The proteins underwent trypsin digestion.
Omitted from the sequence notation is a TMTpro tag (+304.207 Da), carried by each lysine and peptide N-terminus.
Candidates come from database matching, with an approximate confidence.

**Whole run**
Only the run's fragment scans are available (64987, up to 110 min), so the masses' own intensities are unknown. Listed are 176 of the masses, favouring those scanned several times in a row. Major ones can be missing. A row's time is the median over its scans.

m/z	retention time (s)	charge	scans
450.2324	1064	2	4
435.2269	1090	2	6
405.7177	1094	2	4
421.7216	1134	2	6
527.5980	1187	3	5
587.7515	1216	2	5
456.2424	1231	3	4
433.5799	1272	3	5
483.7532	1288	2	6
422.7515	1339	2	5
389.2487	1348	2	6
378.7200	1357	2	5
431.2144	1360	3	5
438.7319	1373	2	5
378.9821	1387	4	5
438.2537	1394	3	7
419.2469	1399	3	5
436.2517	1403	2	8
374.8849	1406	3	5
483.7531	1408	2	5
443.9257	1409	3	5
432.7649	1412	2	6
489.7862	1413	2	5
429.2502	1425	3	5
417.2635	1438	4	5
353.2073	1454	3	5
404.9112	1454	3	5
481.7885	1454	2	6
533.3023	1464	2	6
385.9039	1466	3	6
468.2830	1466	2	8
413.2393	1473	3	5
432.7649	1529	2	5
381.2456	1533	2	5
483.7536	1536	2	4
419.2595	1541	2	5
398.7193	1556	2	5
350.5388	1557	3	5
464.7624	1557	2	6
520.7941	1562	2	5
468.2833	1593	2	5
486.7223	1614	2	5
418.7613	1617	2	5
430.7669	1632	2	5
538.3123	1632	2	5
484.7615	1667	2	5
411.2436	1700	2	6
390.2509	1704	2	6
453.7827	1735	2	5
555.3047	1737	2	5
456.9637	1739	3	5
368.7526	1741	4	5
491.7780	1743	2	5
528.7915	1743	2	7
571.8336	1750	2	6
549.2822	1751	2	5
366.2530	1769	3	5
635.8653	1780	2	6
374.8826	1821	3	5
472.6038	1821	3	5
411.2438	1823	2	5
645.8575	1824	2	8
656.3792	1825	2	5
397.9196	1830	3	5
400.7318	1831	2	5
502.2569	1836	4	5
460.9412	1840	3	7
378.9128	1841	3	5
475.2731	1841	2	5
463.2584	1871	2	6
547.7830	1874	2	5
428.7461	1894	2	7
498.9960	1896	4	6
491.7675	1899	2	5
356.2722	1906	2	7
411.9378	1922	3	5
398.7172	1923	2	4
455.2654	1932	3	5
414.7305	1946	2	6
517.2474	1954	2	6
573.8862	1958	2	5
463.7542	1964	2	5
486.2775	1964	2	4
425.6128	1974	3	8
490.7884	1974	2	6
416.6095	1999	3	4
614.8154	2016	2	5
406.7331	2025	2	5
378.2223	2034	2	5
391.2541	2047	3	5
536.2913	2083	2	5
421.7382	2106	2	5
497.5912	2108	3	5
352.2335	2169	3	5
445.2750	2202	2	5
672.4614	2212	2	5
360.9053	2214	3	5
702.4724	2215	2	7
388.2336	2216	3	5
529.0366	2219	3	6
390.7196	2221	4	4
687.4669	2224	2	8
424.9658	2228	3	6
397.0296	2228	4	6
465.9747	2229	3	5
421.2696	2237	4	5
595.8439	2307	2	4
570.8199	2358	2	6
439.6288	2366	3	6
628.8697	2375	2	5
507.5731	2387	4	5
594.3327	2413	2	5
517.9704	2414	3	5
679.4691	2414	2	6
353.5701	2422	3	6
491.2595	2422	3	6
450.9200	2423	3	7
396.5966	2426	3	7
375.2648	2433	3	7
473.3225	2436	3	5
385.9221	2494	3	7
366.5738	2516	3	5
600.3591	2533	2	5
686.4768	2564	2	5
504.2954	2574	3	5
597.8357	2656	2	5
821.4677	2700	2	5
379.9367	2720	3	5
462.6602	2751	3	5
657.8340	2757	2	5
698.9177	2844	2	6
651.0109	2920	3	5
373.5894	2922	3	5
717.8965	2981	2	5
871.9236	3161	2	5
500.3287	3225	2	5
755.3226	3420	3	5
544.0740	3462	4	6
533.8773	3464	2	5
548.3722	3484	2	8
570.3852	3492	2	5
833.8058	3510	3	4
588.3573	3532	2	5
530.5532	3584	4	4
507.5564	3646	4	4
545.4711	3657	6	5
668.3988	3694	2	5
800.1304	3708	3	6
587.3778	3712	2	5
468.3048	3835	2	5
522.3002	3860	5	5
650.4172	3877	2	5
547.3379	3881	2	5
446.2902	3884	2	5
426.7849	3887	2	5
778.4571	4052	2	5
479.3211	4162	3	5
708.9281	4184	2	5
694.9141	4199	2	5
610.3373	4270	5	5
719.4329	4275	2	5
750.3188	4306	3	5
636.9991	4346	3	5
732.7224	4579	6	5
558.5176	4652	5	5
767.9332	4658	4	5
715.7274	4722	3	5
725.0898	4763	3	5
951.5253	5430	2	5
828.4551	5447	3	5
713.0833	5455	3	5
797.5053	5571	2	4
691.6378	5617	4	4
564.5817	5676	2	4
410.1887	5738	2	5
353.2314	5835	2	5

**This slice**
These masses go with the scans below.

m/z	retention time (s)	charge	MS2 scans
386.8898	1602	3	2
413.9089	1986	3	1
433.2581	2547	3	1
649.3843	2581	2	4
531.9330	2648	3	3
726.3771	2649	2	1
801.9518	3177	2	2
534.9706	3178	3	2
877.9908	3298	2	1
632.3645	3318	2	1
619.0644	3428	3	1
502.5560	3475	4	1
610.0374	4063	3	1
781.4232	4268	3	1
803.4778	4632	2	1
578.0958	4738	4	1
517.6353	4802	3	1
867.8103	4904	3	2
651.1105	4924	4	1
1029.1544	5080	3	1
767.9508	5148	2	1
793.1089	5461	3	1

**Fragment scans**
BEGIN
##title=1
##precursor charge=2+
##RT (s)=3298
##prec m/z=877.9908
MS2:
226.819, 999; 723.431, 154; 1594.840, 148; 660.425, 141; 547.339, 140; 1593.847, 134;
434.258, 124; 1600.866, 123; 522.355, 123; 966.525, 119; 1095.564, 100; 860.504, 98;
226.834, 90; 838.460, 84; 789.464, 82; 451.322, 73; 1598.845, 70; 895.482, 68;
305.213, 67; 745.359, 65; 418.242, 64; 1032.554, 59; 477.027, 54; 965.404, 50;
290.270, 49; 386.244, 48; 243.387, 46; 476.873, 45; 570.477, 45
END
First choice: ELIEAGN(deam)SNAK [99%]
What each peak is:
* 305.213 = intact tag
* 434.258 = b1
* 451.322 = y1
* 522.355 = y2
* 547.339 = b2
* 660.425 = b3
* 723.431 = y4
* 789.464 = b4
* 838.460 = y5
* 860.504 = b5
* 895.482 = y6
* 966.525 = y7
* 1032.554 = b7
* 1095.564 = y8

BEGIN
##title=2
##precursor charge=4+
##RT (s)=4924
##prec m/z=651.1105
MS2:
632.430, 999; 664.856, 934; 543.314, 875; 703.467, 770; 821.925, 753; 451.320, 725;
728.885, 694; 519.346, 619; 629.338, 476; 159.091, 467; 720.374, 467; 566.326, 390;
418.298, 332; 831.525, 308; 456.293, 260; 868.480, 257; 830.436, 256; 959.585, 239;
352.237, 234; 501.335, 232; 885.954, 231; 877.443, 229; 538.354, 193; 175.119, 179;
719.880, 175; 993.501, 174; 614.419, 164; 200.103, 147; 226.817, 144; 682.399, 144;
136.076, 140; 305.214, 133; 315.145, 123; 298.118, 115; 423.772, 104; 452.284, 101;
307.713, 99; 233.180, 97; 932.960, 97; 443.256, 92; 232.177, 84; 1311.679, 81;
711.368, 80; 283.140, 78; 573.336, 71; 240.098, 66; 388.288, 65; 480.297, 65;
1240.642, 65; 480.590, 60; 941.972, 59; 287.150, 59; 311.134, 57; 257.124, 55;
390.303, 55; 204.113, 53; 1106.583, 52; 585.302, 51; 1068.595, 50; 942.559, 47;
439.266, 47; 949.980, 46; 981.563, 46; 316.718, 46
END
First choice: ITLAQQWQAGDSIWSRPAIR [99%]
What each peak is:
* 159.091 = immonium W
* 175.119 = y1
* 200.103 = internal AQ
* 257.124 = internal QQ
* 287.150 = internal QW-CO
* 305.214 = intact tag
* 315.145 = internal QW
* 390.303 = a1
* 418.298 = b1
* 439.266 = y4-NH3
* 443.256 = y7^2
* 456.293 = y4
* 501.335 = b2-H2O
* 519.346 = b2
* 543.314 = y9^2
* 614.419 = b3-H2O
* 629.338 = y11^2
* 632.430 = b3
* 664.856 = y12^2
* 682.399 = y6-NH3
* 703.467 = b4
* 719.880 = y13-H2O^2
* 720.374 = y13-NH3^2
* 728.885 = y13^2
* 821.925 = y14^2
* 831.525 = b5
* 868.480 = y7-NH3
* 877.443 = y15-NH3^2
* 885.954 = y15^2
* 942.559 = b6-NH3
* 949.980 = y16^2
* 959.585 = b6
* 981.563 = y8-NH3
* 1068.595 = y9-NH3
* 1240.642 = y11-NH3
* 1311.679 = y12-NH3

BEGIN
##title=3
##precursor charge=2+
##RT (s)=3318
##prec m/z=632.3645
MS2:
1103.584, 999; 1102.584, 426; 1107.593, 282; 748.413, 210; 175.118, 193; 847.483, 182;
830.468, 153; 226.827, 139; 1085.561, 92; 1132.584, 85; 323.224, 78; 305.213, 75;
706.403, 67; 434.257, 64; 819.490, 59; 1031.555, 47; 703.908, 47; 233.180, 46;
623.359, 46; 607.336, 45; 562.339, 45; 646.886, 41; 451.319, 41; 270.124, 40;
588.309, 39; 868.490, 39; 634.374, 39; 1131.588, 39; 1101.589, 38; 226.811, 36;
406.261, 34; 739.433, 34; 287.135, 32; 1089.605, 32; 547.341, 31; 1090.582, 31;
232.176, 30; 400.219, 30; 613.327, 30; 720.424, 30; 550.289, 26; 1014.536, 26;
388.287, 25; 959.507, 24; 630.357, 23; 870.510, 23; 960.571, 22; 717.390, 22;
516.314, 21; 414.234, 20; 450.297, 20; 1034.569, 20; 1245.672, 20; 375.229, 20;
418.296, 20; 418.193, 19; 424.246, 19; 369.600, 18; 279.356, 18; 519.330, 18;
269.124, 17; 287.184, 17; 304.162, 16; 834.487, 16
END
First choice: ELSNVIER [99%]
What each peak is:
* 175.118 = y1
* 287.135 = y2-NH3
* 304.162 = y2
* 305.213 = intact tag
* 400.219 = y3-NH3
* 406.261 = a1
* 414.234 = internal LSNV
* 434.257 = b1
* 516.314 = y4
* 547.341 = b2
* 613.327 = y5-NH3
* 623.359 = prec-H2O^2
* 630.357 = y5
* 634.374 = b3
* 717.390 = y6
* 720.424 = a4
* 748.413 = b4
* 819.490 = a5
* 830.468 = y7
* 847.483 = b5
* 960.571 = b6
* 1089.605 = b7

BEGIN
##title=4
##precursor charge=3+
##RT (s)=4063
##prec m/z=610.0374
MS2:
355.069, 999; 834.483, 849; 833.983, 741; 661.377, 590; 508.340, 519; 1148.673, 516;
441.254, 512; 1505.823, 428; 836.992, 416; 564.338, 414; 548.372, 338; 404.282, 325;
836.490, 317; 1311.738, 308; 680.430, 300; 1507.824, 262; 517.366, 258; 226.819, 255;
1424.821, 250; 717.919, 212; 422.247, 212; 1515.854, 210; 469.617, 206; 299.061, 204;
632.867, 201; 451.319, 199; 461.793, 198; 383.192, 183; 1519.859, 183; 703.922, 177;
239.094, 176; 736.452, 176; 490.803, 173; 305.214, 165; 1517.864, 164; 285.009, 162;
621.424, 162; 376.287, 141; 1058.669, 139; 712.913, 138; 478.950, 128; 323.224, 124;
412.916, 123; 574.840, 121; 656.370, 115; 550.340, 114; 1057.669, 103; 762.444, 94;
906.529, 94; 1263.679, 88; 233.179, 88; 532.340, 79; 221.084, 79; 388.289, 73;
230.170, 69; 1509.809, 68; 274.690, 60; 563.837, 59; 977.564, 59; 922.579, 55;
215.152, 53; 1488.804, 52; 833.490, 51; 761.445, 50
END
First choice: VIYPEAFRPK [99%]
What each peak is:
* 274.690 = y2^2
* 305.214 = intact tag
* 376.287 = a1
* 404.282 = b1
* 451.319 = y1
* 461.793 = y5^2
* 517.366 = b2
* 548.372 = y2
* 574.840 = y7^2
* 656.370 = y8^2
* 680.430 = b3
* 712.913 = y9^2
* 906.529 = b5
* 922.579 = y5
* 977.564 = b6
* 1148.673 = y7
* 1311.738 = y8
* 1424.821 = y9

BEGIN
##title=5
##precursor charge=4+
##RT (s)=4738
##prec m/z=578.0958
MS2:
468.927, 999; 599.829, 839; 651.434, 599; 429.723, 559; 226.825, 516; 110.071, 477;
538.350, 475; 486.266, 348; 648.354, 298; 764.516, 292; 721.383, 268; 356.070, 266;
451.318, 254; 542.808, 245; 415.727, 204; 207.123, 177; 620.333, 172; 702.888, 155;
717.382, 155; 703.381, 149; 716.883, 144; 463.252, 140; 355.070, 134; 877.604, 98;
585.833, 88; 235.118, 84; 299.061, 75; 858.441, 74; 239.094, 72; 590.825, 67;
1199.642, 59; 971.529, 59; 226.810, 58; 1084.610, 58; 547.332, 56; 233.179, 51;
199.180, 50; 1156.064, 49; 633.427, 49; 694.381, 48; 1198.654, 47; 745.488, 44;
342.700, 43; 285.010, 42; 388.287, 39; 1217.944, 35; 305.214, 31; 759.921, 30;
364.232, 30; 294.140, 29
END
First choice: WQ(deam)THLINPHIILSK [98%]
What each peak is:
* 110.071 = immonium H
* 207.123 = internal PH-CO
* 235.118 = internal PH
* 305.214 = intact tag
* 364.232 = internal HLI
* 429.723 = b4^2
* 451.318 = y1
* 486.266 = b5^2
* 538.350 = y2
* 542.808 = b6^2
* 590.825 = b7-H2O^2
* 599.829 = b7^2
* 620.333 = b2
* 633.427 = y3-H2O
* 648.354 = b8^2
* 651.434 = y3
* 716.883 = b9^2
* 717.382 = b9^2 13C
* 721.383 = b3
* 764.516 = y4
* 858.441 = b4
* 877.604 = y5
* 971.529 = b5
* 1084.610 = b6
* 1198.654 = b7

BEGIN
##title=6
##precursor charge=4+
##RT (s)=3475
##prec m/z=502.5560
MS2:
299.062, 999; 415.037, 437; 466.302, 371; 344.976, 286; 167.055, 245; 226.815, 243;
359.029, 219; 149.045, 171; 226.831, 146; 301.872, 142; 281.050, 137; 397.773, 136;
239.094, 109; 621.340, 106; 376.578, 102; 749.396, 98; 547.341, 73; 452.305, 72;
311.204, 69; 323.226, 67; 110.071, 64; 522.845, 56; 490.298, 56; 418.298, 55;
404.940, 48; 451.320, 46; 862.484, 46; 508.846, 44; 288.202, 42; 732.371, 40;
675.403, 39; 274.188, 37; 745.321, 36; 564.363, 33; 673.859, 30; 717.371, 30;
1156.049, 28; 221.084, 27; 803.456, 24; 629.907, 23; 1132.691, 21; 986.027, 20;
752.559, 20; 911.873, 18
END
First choice: KGHLTLQMTTLR [99%]
What each peak is:
* 110.071 = immonium H
* 288.202 = y2
* 311.204 = b3^3
* 397.773 = b2^2
* 466.302 = b3^2
* 490.298 = y4
* 522.845 = b4^2
* 564.363 = b5-H2O^2
* 621.340 = y5
* 629.907 = b6^2
* 732.371 = y6-NH3
* 749.396 = y6
* 862.484 = y7

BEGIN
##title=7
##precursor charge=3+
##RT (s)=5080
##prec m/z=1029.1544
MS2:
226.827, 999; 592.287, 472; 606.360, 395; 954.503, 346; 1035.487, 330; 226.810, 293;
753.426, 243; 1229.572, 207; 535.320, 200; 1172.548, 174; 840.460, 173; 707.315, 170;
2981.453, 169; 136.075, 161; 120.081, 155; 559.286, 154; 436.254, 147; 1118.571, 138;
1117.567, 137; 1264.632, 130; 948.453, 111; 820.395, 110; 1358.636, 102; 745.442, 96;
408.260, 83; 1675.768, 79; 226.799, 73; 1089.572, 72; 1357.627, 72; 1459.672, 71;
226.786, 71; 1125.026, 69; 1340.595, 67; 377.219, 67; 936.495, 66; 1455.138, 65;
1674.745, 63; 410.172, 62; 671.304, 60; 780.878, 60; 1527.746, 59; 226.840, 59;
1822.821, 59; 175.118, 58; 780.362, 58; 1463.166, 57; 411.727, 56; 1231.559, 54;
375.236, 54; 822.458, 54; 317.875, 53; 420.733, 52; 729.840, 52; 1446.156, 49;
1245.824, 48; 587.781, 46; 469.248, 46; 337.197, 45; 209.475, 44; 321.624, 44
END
First choice: unknown

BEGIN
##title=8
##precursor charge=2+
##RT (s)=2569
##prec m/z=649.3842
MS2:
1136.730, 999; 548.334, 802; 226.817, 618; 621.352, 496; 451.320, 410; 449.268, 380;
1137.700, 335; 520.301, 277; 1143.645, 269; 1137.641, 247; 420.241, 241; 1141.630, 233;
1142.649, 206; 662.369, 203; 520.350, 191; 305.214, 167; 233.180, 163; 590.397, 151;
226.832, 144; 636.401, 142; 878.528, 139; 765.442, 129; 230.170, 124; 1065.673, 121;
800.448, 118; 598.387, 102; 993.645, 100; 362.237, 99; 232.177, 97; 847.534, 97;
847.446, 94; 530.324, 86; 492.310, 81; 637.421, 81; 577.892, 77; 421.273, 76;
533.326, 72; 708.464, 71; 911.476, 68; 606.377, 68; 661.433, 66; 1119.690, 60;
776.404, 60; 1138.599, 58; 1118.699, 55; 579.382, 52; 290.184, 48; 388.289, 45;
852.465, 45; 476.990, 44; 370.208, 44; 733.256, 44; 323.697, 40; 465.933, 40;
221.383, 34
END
First choice: DIEGGAK [99%]
What each peak is:
* 305.214 = intact tag
* 420.241 = b1
* 451.320 = y1
* 533.326 = b2
* 579.382 = y3
* 636.401 = y4
* 662.369 = b3
* 765.442 = y5
* 776.404 = b5
* 847.446 = b6
* 878.528 = y6

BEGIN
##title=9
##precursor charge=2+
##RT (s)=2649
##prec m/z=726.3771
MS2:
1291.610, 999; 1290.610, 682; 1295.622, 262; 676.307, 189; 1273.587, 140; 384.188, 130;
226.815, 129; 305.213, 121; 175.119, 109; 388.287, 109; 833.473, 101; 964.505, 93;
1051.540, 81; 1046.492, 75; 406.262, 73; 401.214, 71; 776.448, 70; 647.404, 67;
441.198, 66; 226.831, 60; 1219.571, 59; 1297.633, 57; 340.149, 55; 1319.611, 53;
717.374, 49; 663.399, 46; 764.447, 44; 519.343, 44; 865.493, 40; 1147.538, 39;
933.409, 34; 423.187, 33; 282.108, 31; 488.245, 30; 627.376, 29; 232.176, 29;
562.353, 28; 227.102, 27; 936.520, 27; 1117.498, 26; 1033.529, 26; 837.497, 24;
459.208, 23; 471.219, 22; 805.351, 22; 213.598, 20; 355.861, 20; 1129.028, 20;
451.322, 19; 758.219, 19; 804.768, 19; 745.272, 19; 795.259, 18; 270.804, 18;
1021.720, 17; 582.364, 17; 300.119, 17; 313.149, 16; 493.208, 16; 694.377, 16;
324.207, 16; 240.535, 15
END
First choice: TLQEGMSPER [99%]
What each peak is:
* 175.119 = y1
* 305.213 = intact tag
* 384.188 = y3-NH3
* 401.214 = y3
* 406.262 = b1
* 471.219 = y4-NH3
* 488.245 = y4
* 519.343 = b2
* 647.404 = b3
* 676.307 = y6
* 717.374 = prec-H2O^2
* 776.448 = b4
* 805.351 = y7
* 833.473 = b5
* 933.409 = y8
* 936.520 = a6
* 964.505 = b6
* 1033.529 = b7-H2O
* 1046.492 = y9
* 1051.540 = b7

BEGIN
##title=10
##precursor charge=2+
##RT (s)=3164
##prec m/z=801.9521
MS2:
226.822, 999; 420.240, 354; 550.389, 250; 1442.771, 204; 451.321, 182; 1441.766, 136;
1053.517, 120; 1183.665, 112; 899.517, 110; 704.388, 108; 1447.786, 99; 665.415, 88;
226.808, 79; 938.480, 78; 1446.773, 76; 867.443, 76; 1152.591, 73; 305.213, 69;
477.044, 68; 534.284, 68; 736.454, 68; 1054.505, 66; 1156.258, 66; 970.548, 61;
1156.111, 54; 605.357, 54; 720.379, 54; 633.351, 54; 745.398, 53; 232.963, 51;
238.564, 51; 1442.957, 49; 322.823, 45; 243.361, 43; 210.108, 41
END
First choice: DNVAYADVK [99%]
What each peak is:
* 305.213 = intact tag
* 420.240 = b1
* 451.321 = y1
* 534.284 = b2
* 550.389 = y2
* 605.357 = a3
* 633.351 = b3
* 665.415 = y3
* 704.388 = b4
* 736.454 = y4
* 867.443 = b5
* 899.517 = y5
* 938.480 = b6
* 970.548 = y6
* 1053.517 = b7
* 1152.591 = b8
* 1183.665 = y8

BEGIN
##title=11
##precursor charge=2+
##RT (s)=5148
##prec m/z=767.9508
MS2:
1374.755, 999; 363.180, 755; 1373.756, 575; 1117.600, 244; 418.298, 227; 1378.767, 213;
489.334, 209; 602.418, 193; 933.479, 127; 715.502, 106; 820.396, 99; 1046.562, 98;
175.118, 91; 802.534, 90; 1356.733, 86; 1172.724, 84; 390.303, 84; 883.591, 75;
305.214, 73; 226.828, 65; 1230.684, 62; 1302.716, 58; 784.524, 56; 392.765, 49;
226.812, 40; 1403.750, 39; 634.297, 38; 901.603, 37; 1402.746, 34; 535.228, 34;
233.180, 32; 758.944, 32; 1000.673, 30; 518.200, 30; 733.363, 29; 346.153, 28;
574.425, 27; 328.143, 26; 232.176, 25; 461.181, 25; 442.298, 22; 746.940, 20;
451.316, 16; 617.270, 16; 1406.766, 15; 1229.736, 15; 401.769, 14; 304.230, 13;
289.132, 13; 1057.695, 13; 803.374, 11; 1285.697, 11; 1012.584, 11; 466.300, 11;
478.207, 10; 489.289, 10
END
First choice: LAIISVVGDGMR [99%]
What each peak is:
* 175.118 = y1
* 289.132 = y2-NH3
* 305.214 = intact tag
* 346.153 = y3-NH3
* 363.180 = y3
* 390.303 = a1
* 418.298 = b1
* 461.181 = y4-NH3
* 478.207 = y4
* 489.334 = b2
* 518.200 = y5-NH3
* 535.228 = y5
* 574.425 = a3
* 602.418 = b3
* 617.270 = y6-NH3
* 634.297 = y6
* 715.502 = b4
* 733.363 = y7
* 758.944 = prec-H2O^2
* 784.524 = b5-H2O
* 802.534 = b5
* 803.374 = y8-NH3
* 820.396 = y8
* 883.591 = b6-H2O
* 901.603 = b6
* 933.479 = y9
* 1000.673 = b7
* 1046.562 = y10
* 1057.695 = b8
* 1117.600 = y11
* 1172.724 = b9
* 1229.736 = b10

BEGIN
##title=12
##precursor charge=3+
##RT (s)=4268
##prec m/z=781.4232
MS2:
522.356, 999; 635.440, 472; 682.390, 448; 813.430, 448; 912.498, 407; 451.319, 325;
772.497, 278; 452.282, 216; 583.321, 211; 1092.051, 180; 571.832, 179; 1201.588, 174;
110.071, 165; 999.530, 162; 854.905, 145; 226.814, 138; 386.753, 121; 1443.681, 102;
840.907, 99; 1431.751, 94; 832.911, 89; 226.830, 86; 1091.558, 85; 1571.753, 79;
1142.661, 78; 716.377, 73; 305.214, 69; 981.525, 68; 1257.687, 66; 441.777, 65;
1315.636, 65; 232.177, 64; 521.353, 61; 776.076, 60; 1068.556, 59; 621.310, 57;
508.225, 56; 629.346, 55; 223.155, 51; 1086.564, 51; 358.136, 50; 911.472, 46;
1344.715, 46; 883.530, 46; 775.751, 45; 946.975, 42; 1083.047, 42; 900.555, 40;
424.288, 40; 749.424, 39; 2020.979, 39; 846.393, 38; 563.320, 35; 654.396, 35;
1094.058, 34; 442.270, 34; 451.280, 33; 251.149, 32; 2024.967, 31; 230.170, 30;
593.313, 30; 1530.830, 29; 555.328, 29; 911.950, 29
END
First choice: FMVMVSSNGGQQHIAK [99%]
What each peak is:
* 110.071 = immonium H
* 223.155 = internal HI-CO
* 251.149 = internal HI
* 305.214 = intact tag
* 386.753 = y4^2
* 424.288 = a1
* 442.270 = y5-NH3^2
* 451.319 = y1
* 452.282 = b1
* 522.356 = y2
* 555.328 = a2
* 563.320 = y8-NH3^2
* 571.832 = y8^2
* 583.321 = b2
* 635.440 = y3
* 654.396 = a3
* 682.390 = b3
* 772.497 = y4
* 775.751 = prec-NH3^3
* 813.430 = b4
* 883.530 = y5-NH3
* 900.555 = y5
* 912.498 = b5
* 981.525 = b6-H2O
* 999.530 = b6
* 1068.556 = b7-H2O
* 1086.564 = b7
* 1142.661 = y8

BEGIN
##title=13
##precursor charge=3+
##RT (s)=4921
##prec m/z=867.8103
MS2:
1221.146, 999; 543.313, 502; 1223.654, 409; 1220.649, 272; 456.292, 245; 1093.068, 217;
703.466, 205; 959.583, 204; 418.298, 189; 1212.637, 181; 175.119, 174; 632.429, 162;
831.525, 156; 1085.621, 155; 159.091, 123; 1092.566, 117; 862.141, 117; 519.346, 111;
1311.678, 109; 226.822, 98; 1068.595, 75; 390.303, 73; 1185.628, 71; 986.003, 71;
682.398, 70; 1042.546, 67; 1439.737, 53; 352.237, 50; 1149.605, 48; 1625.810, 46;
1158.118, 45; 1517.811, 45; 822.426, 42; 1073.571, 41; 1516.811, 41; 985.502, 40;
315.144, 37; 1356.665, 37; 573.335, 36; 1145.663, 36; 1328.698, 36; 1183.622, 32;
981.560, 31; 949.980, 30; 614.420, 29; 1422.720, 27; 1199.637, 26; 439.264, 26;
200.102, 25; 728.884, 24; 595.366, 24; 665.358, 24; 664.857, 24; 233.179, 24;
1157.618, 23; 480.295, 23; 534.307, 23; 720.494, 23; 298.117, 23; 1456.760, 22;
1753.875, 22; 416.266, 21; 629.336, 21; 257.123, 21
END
The same neutral mass as scan 2, in a different charge state and at about the same time. Shared peaks include scan 2's b6, y1, y4, y9^2, y11^2, y12^2, y13^2 and y16^2.
First choice: ITLAQQWQAGDSIWSRPAIR [99%]
What each peak is:
* 159.091 = immonium W
* 175.119 = y1
* 200.102 = internal AQ
* 257.123 = internal QQ
* 315.144 = internal QW
* 390.303 = a1
* 418.298 = b1
* 439.264 = y4-NH3
* 456.292 = y4
* 519.346 = b2
* 534.307 = y9-H2O^2
* 543.313 = y9^2
* 595.366 = y5-NH3
* 614.420 = b3-H2O
* 629.336 = y11^2
* 632.429 = b3
* 664.857 = y12^2
* 665.358 = y12^2 13C
* 682.398 = y6-NH3
* 703.466 = b4
* 728.884 = y13^2
* 831.525 = b5
* 862.141 = prec-NH3^3
* 949.980 = y16^2
* 959.583 = b6
* 981.560 = y8-NH3
* 985.502 = y17^2
* 986.003 = y17^2 13C
* 1068.595 = y9-NH3
* 1073.571 = b16^2
* 1085.621 = y9
* 1092.566 = y19^2
* 1093.068 = y19^2 13C
* 1145.663 = b7
* 1157.618 = b18^2
* 1158.118 = b18^2 13C
* 1183.622 = y10-NH3
* 1311.678 = y12-NH3
* 1328.698 = y12
* 1439.737 = y13-NH3
* 1456.760 = y13
* 1516.811 = b11
* 1517.811 = b11 13C
* 1625.810 = y14-NH3
* 1753.875 = y15-NH3

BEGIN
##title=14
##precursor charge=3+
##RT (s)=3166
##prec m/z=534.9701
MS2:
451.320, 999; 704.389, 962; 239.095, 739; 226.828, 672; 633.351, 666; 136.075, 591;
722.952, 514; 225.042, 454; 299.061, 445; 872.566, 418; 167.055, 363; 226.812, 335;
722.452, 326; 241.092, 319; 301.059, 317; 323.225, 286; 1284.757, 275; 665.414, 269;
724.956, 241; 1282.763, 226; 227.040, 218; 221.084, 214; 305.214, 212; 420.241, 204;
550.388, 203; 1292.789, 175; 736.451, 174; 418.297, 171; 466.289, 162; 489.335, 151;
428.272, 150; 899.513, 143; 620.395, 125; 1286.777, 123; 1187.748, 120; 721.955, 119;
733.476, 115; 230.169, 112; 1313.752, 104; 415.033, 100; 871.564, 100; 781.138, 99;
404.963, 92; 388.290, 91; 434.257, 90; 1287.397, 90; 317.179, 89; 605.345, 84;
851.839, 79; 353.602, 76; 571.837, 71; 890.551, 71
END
Same neutral mass as scan 10, at another charge and at about the same time. Shared peaks include scan 10's b1, b3, b4, y1, y2, y3, y4 and y5.
First choice: DNVAYADVK [99%]
What each peak is:
* 136.075 = immonium Y
* 305.214 = intact tag
* 420.241 = b1
* 451.320 = y1
* 550.388 = y2
* 633.351 = b3
* 665.414 = y3
* 704.389 = b4
* 736.451 = y4
* 899.513 = y5

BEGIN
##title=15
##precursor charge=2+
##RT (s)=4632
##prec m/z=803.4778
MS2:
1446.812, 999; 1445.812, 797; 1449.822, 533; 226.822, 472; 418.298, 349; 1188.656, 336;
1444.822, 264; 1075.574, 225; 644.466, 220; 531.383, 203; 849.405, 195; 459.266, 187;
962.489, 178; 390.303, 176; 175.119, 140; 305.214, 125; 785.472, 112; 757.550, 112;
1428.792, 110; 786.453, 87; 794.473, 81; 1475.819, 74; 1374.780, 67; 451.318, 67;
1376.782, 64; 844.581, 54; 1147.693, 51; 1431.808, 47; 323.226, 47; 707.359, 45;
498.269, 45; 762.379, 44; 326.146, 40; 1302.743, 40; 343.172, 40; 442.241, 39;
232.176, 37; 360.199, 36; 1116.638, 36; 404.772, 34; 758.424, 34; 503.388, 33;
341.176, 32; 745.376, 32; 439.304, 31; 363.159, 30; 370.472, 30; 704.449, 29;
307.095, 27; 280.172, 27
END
First choice: LLLISSSEVGQR [99%]
What each peak is:
* 175.119 = y1
* 305.214 = intact tag
* 343.172 = y3-NH3
* 360.199 = y3
* 390.303 = a1
* 418.298 = b1
* 442.241 = y4-NH3
* 459.266 = y4
* 503.388 = a2
* 531.383 = b2
* 644.466 = b3
* 757.550 = b4
* 762.379 = y7
* 794.473 = prec-H2O^2
* 844.581 = b5
* 849.405 = y8
* 962.489 = y9
* 1075.574 = y10
* 1147.693 = b8
* 1188.656 = y11

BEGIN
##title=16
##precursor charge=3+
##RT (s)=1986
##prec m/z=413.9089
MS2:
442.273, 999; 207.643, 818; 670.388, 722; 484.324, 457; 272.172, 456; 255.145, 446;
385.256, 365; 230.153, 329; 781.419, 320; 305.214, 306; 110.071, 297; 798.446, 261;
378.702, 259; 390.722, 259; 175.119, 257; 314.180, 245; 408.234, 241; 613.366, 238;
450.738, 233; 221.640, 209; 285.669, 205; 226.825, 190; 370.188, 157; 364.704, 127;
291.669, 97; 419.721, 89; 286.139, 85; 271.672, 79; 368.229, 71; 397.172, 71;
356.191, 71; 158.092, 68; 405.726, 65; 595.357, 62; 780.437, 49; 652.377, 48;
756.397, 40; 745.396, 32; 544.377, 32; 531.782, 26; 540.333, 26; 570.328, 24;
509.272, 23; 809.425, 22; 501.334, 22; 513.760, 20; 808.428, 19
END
First choice: HQGEVLPR [99%]
What each peak is:
* 110.071 = immonium H
* 158.092 = y1-NH3
* 175.119 = y1
* 221.640 = b1^2
* 255.145 = y2-NH3
* 272.172 = y2
* 285.669 = b2^2
* 286.139 = internal GEV
* 305.214 = intact tag
* 314.180 = b3^2
* 368.229 = y3-NH3
* 370.188 = b4-NH3^2
* 378.702 = b4^2
* 385.256 = y3
* 390.722 = y7-H2O^2
* 408.234 = prec-NH3^3
* 419.721 = b5-NH3^2
* 442.273 = b1
* 484.324 = y4
* 570.328 = b2
* 595.357 = y5-H2O
* 613.366 = y5
* 652.377 = y6-H2O
* 670.388 = y6
* 756.397 = b4
* 780.437 = y7-H2O
* 781.419 = y7-NH3
* 798.446 = y7

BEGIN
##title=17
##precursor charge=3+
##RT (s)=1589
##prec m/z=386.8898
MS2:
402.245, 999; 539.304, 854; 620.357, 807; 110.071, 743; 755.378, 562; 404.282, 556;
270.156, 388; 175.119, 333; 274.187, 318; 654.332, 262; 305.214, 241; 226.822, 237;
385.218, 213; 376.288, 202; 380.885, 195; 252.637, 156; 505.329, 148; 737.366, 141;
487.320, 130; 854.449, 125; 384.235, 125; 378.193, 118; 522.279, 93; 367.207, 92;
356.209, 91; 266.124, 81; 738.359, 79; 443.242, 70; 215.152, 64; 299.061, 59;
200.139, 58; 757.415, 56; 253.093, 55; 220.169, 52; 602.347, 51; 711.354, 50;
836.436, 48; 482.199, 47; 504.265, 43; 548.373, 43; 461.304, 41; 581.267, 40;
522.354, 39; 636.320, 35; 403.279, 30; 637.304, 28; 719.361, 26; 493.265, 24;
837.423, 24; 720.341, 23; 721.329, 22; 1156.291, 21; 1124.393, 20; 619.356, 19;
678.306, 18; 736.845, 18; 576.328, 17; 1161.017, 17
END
First choice: VTDHQVR [99%]
What each peak is:
* 110.071 = immonium H
* 175.119 = y1
* 253.093 = internal DH
* 266.124 = internal HQ
* 270.156 = y4^2
* 274.187 = y2
* 305.214 = intact tag
* 376.288 = a1
* 378.193 = y6^2
* 380.885 = prec-H2O^3
* 384.235 = y3-H2O
* 385.218 = y3-NH3
* 402.245 = y3
* 404.282 = b1
* 443.242 = b5^2
* 482.199 = internal TDHQ
* 487.320 = b2-H2O
* 505.329 = b2
* 522.279 = y4-NH3
* 539.304 = y4
* 602.347 = b3-H2O
* 620.357 = b3
* 636.320 = y5-H2O
* 637.304 = y5-NH3
* 654.332 = y5
* 737.366 = y6-H2O
* 738.359 = y6-NH3
* 755.378 = y6
* 757.415 = b4

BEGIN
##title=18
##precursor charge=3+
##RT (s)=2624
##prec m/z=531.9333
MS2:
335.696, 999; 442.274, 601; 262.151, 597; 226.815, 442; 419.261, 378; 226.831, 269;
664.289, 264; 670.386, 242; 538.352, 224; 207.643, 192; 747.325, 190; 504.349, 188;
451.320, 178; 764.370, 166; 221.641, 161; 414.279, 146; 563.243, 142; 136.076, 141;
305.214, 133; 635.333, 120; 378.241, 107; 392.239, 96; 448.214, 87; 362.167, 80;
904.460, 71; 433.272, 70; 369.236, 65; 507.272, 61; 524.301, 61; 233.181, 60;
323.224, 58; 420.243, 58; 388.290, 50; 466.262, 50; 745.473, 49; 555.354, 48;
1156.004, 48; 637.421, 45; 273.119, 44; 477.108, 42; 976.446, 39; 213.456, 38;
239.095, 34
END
First choice: HLDLM(ox)TDADSR [99%]
What each peak is:
* 221.641 = b1^2
* 262.151 = y2
* 273.119 = y5-H2O^2
* 305.214 = intact tag
* 335.696 = b3^2
* 392.239 = b4^2
* 414.279 = a1
* 442.274 = b1
* 448.214 = y4
* 507.272 = b6-H2O^2
* 555.354 = b2
* 563.243 = y5
* 664.289 = y6
* 670.386 = b3
* 747.325 = y7-CH4SO

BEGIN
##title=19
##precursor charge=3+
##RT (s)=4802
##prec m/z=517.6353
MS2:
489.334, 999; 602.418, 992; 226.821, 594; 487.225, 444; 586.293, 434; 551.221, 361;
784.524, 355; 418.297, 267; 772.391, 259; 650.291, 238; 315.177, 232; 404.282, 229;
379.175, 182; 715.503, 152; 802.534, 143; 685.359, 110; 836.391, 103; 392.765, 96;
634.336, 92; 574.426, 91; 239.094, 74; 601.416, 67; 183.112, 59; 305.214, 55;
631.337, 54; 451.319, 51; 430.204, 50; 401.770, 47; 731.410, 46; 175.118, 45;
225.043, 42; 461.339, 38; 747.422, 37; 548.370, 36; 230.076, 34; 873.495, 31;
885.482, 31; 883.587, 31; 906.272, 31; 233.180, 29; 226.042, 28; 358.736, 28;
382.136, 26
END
Against scan 11, the neutral mass is about 16.00 Da heavier. Shared peaks include that scan's b1, b2, b3, b4, b5 and y1. Shifted by that mass: scan 11's y3 to 379.175, y5 to 551.221, y6 to 650.291, y8 to 836.391.
First choice: LAIISVVGDGM(ox)R [99%]
What each peak is:
* 175.118 = y1
* 230.076 = internal GDG
* 239.094 = y4-NH3^2
* 305.214 = intact tag
* 315.177 = y3-CH4SO
* 379.175 = y3
* 418.297 = b1
* 430.204 = y4-CH4SO
* 461.339 = a2
* 487.225 = y5-CH4SO
* 489.334 = b2
* 551.221 = y5
* 574.426 = a3
* 586.293 = y6-CH4SO
* 602.418 = b3
* 650.291 = y6
* 685.359 = y7-CH4SO
* 715.503 = b4
* 772.391 = y8-CH4SO
* 784.524 = b5-H2O
* 802.534 = b5
* 836.391 = y8
* 883.587 = b6-H2O
* 885.482 = y9-CH4SO

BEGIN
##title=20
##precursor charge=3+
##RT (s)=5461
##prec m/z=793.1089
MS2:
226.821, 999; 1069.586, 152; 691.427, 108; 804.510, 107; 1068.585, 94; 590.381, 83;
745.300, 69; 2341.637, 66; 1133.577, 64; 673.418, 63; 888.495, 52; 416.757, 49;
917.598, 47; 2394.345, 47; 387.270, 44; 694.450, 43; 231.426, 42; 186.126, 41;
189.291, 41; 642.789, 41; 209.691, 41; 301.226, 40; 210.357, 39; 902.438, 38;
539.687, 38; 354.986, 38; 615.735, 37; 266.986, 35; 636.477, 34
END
First choice: TLATLLN(deam)GGVPM(ox)LAAMDIVR [85%]
What each peak is:
* 387.270 = y3
* 590.381 = b3
* 673.418 = b4-H2O
* 691.427 = b4
* 804.510 = b5
* 888.495 = y8
* 917.598 = b6
* 1068.585 = y10-CH4SO

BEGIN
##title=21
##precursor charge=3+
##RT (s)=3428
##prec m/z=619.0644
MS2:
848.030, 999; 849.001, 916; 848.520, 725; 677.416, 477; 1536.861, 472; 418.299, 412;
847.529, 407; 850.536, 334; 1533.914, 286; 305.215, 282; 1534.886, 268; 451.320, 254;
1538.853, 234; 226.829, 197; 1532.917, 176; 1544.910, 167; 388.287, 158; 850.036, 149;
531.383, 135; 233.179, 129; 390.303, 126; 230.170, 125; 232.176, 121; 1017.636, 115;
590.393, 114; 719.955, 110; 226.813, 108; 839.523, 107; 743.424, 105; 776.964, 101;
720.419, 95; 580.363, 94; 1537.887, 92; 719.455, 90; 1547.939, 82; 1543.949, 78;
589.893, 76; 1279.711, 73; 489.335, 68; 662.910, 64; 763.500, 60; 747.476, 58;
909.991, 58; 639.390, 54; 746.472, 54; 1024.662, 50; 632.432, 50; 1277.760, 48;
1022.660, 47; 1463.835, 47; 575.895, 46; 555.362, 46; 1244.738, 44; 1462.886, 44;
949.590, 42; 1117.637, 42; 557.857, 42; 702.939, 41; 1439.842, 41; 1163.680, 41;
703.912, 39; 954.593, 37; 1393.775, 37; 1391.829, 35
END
First choice: LLTNKPEK [99%]
What each peak is:
* 305.215 = intact tag
* 390.303 = a1
* 418.299 = b1
* 451.320 = y1
* 531.383 = b2
* 555.362 = y4^2
* 580.363 = y2
* 589.893 = b5^2
* 632.432 = b3
* 662.910 = y6^2
* 677.416 = y3
* 702.939 = b7^2
* 719.455 = y7^2
* 719.955 = y7^2 13C
* 746.472 = b4

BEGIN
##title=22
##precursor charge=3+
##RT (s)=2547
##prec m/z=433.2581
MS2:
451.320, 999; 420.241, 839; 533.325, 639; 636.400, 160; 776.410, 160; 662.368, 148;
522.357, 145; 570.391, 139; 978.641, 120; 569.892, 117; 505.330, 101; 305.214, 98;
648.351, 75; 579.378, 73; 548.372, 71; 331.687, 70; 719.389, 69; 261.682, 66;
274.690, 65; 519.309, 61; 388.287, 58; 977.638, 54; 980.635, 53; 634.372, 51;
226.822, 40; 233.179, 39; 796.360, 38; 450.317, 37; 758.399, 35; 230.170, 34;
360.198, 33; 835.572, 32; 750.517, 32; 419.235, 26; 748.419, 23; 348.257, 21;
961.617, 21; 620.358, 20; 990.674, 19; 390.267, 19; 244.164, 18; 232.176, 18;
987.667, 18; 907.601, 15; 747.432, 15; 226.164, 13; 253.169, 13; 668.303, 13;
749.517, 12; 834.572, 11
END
Same neutral mass as scan 8, in a different charge state and at about the same time. Recurring here: scan 8's b1, b2, b3, b5, y1, y3 and y4.
First choice: DIEGGAK [99%]
What each peak is:
* 226.164 = y1^2
* 253.169 = y2-NH3^2
* 261.682 = y2^2
* 305.214 = intact tag
* 420.241 = b1
* 451.320 = y1
* 505.330 = a2
* 522.357 = y2
* 533.325 = b2
* 579.378 = y3
* 634.372 = a3
* 636.400 = y4
* 662.368 = b3
* 719.389 = b4
* 747.432 = y5-H2O
* 748.419 = y5-NH3
* 758.399 = b5-H2O
* 776.410 = b5

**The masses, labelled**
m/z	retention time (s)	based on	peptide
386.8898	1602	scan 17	VTDHQVR
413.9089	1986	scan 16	HQGEVLPR
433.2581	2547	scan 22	DIEGGAK
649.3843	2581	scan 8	DIEGGAK
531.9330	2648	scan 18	HLDLM(ox)TDADSR
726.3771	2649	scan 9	TLQEGMSPER
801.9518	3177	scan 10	DNVAYADVK
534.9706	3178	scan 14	DNVAYADVK
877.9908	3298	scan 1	ELIEAGN(deam)SNAK
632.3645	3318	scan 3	ELSNVIER
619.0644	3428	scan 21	LLTNKPEK
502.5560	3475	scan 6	KGHLTLQMTTLR
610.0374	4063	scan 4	VIYPEAFRPK
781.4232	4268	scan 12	FMVMVSSNGGQQHIAK
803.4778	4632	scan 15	LLLISSSEVGQR
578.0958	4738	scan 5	WQ(deam)THLINPHIILSK
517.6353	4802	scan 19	LAIISVVGDGM(ox)R
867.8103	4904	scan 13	ITLAQQWQAGDSIWSRPAIR
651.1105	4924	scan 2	ITLAQQWQAGDSIWSRPAIR
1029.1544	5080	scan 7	not assigned
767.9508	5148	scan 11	LAIISVVGDGMR
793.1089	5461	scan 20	TLATLLN(deam)GGVPM(ox)LAAMDIVR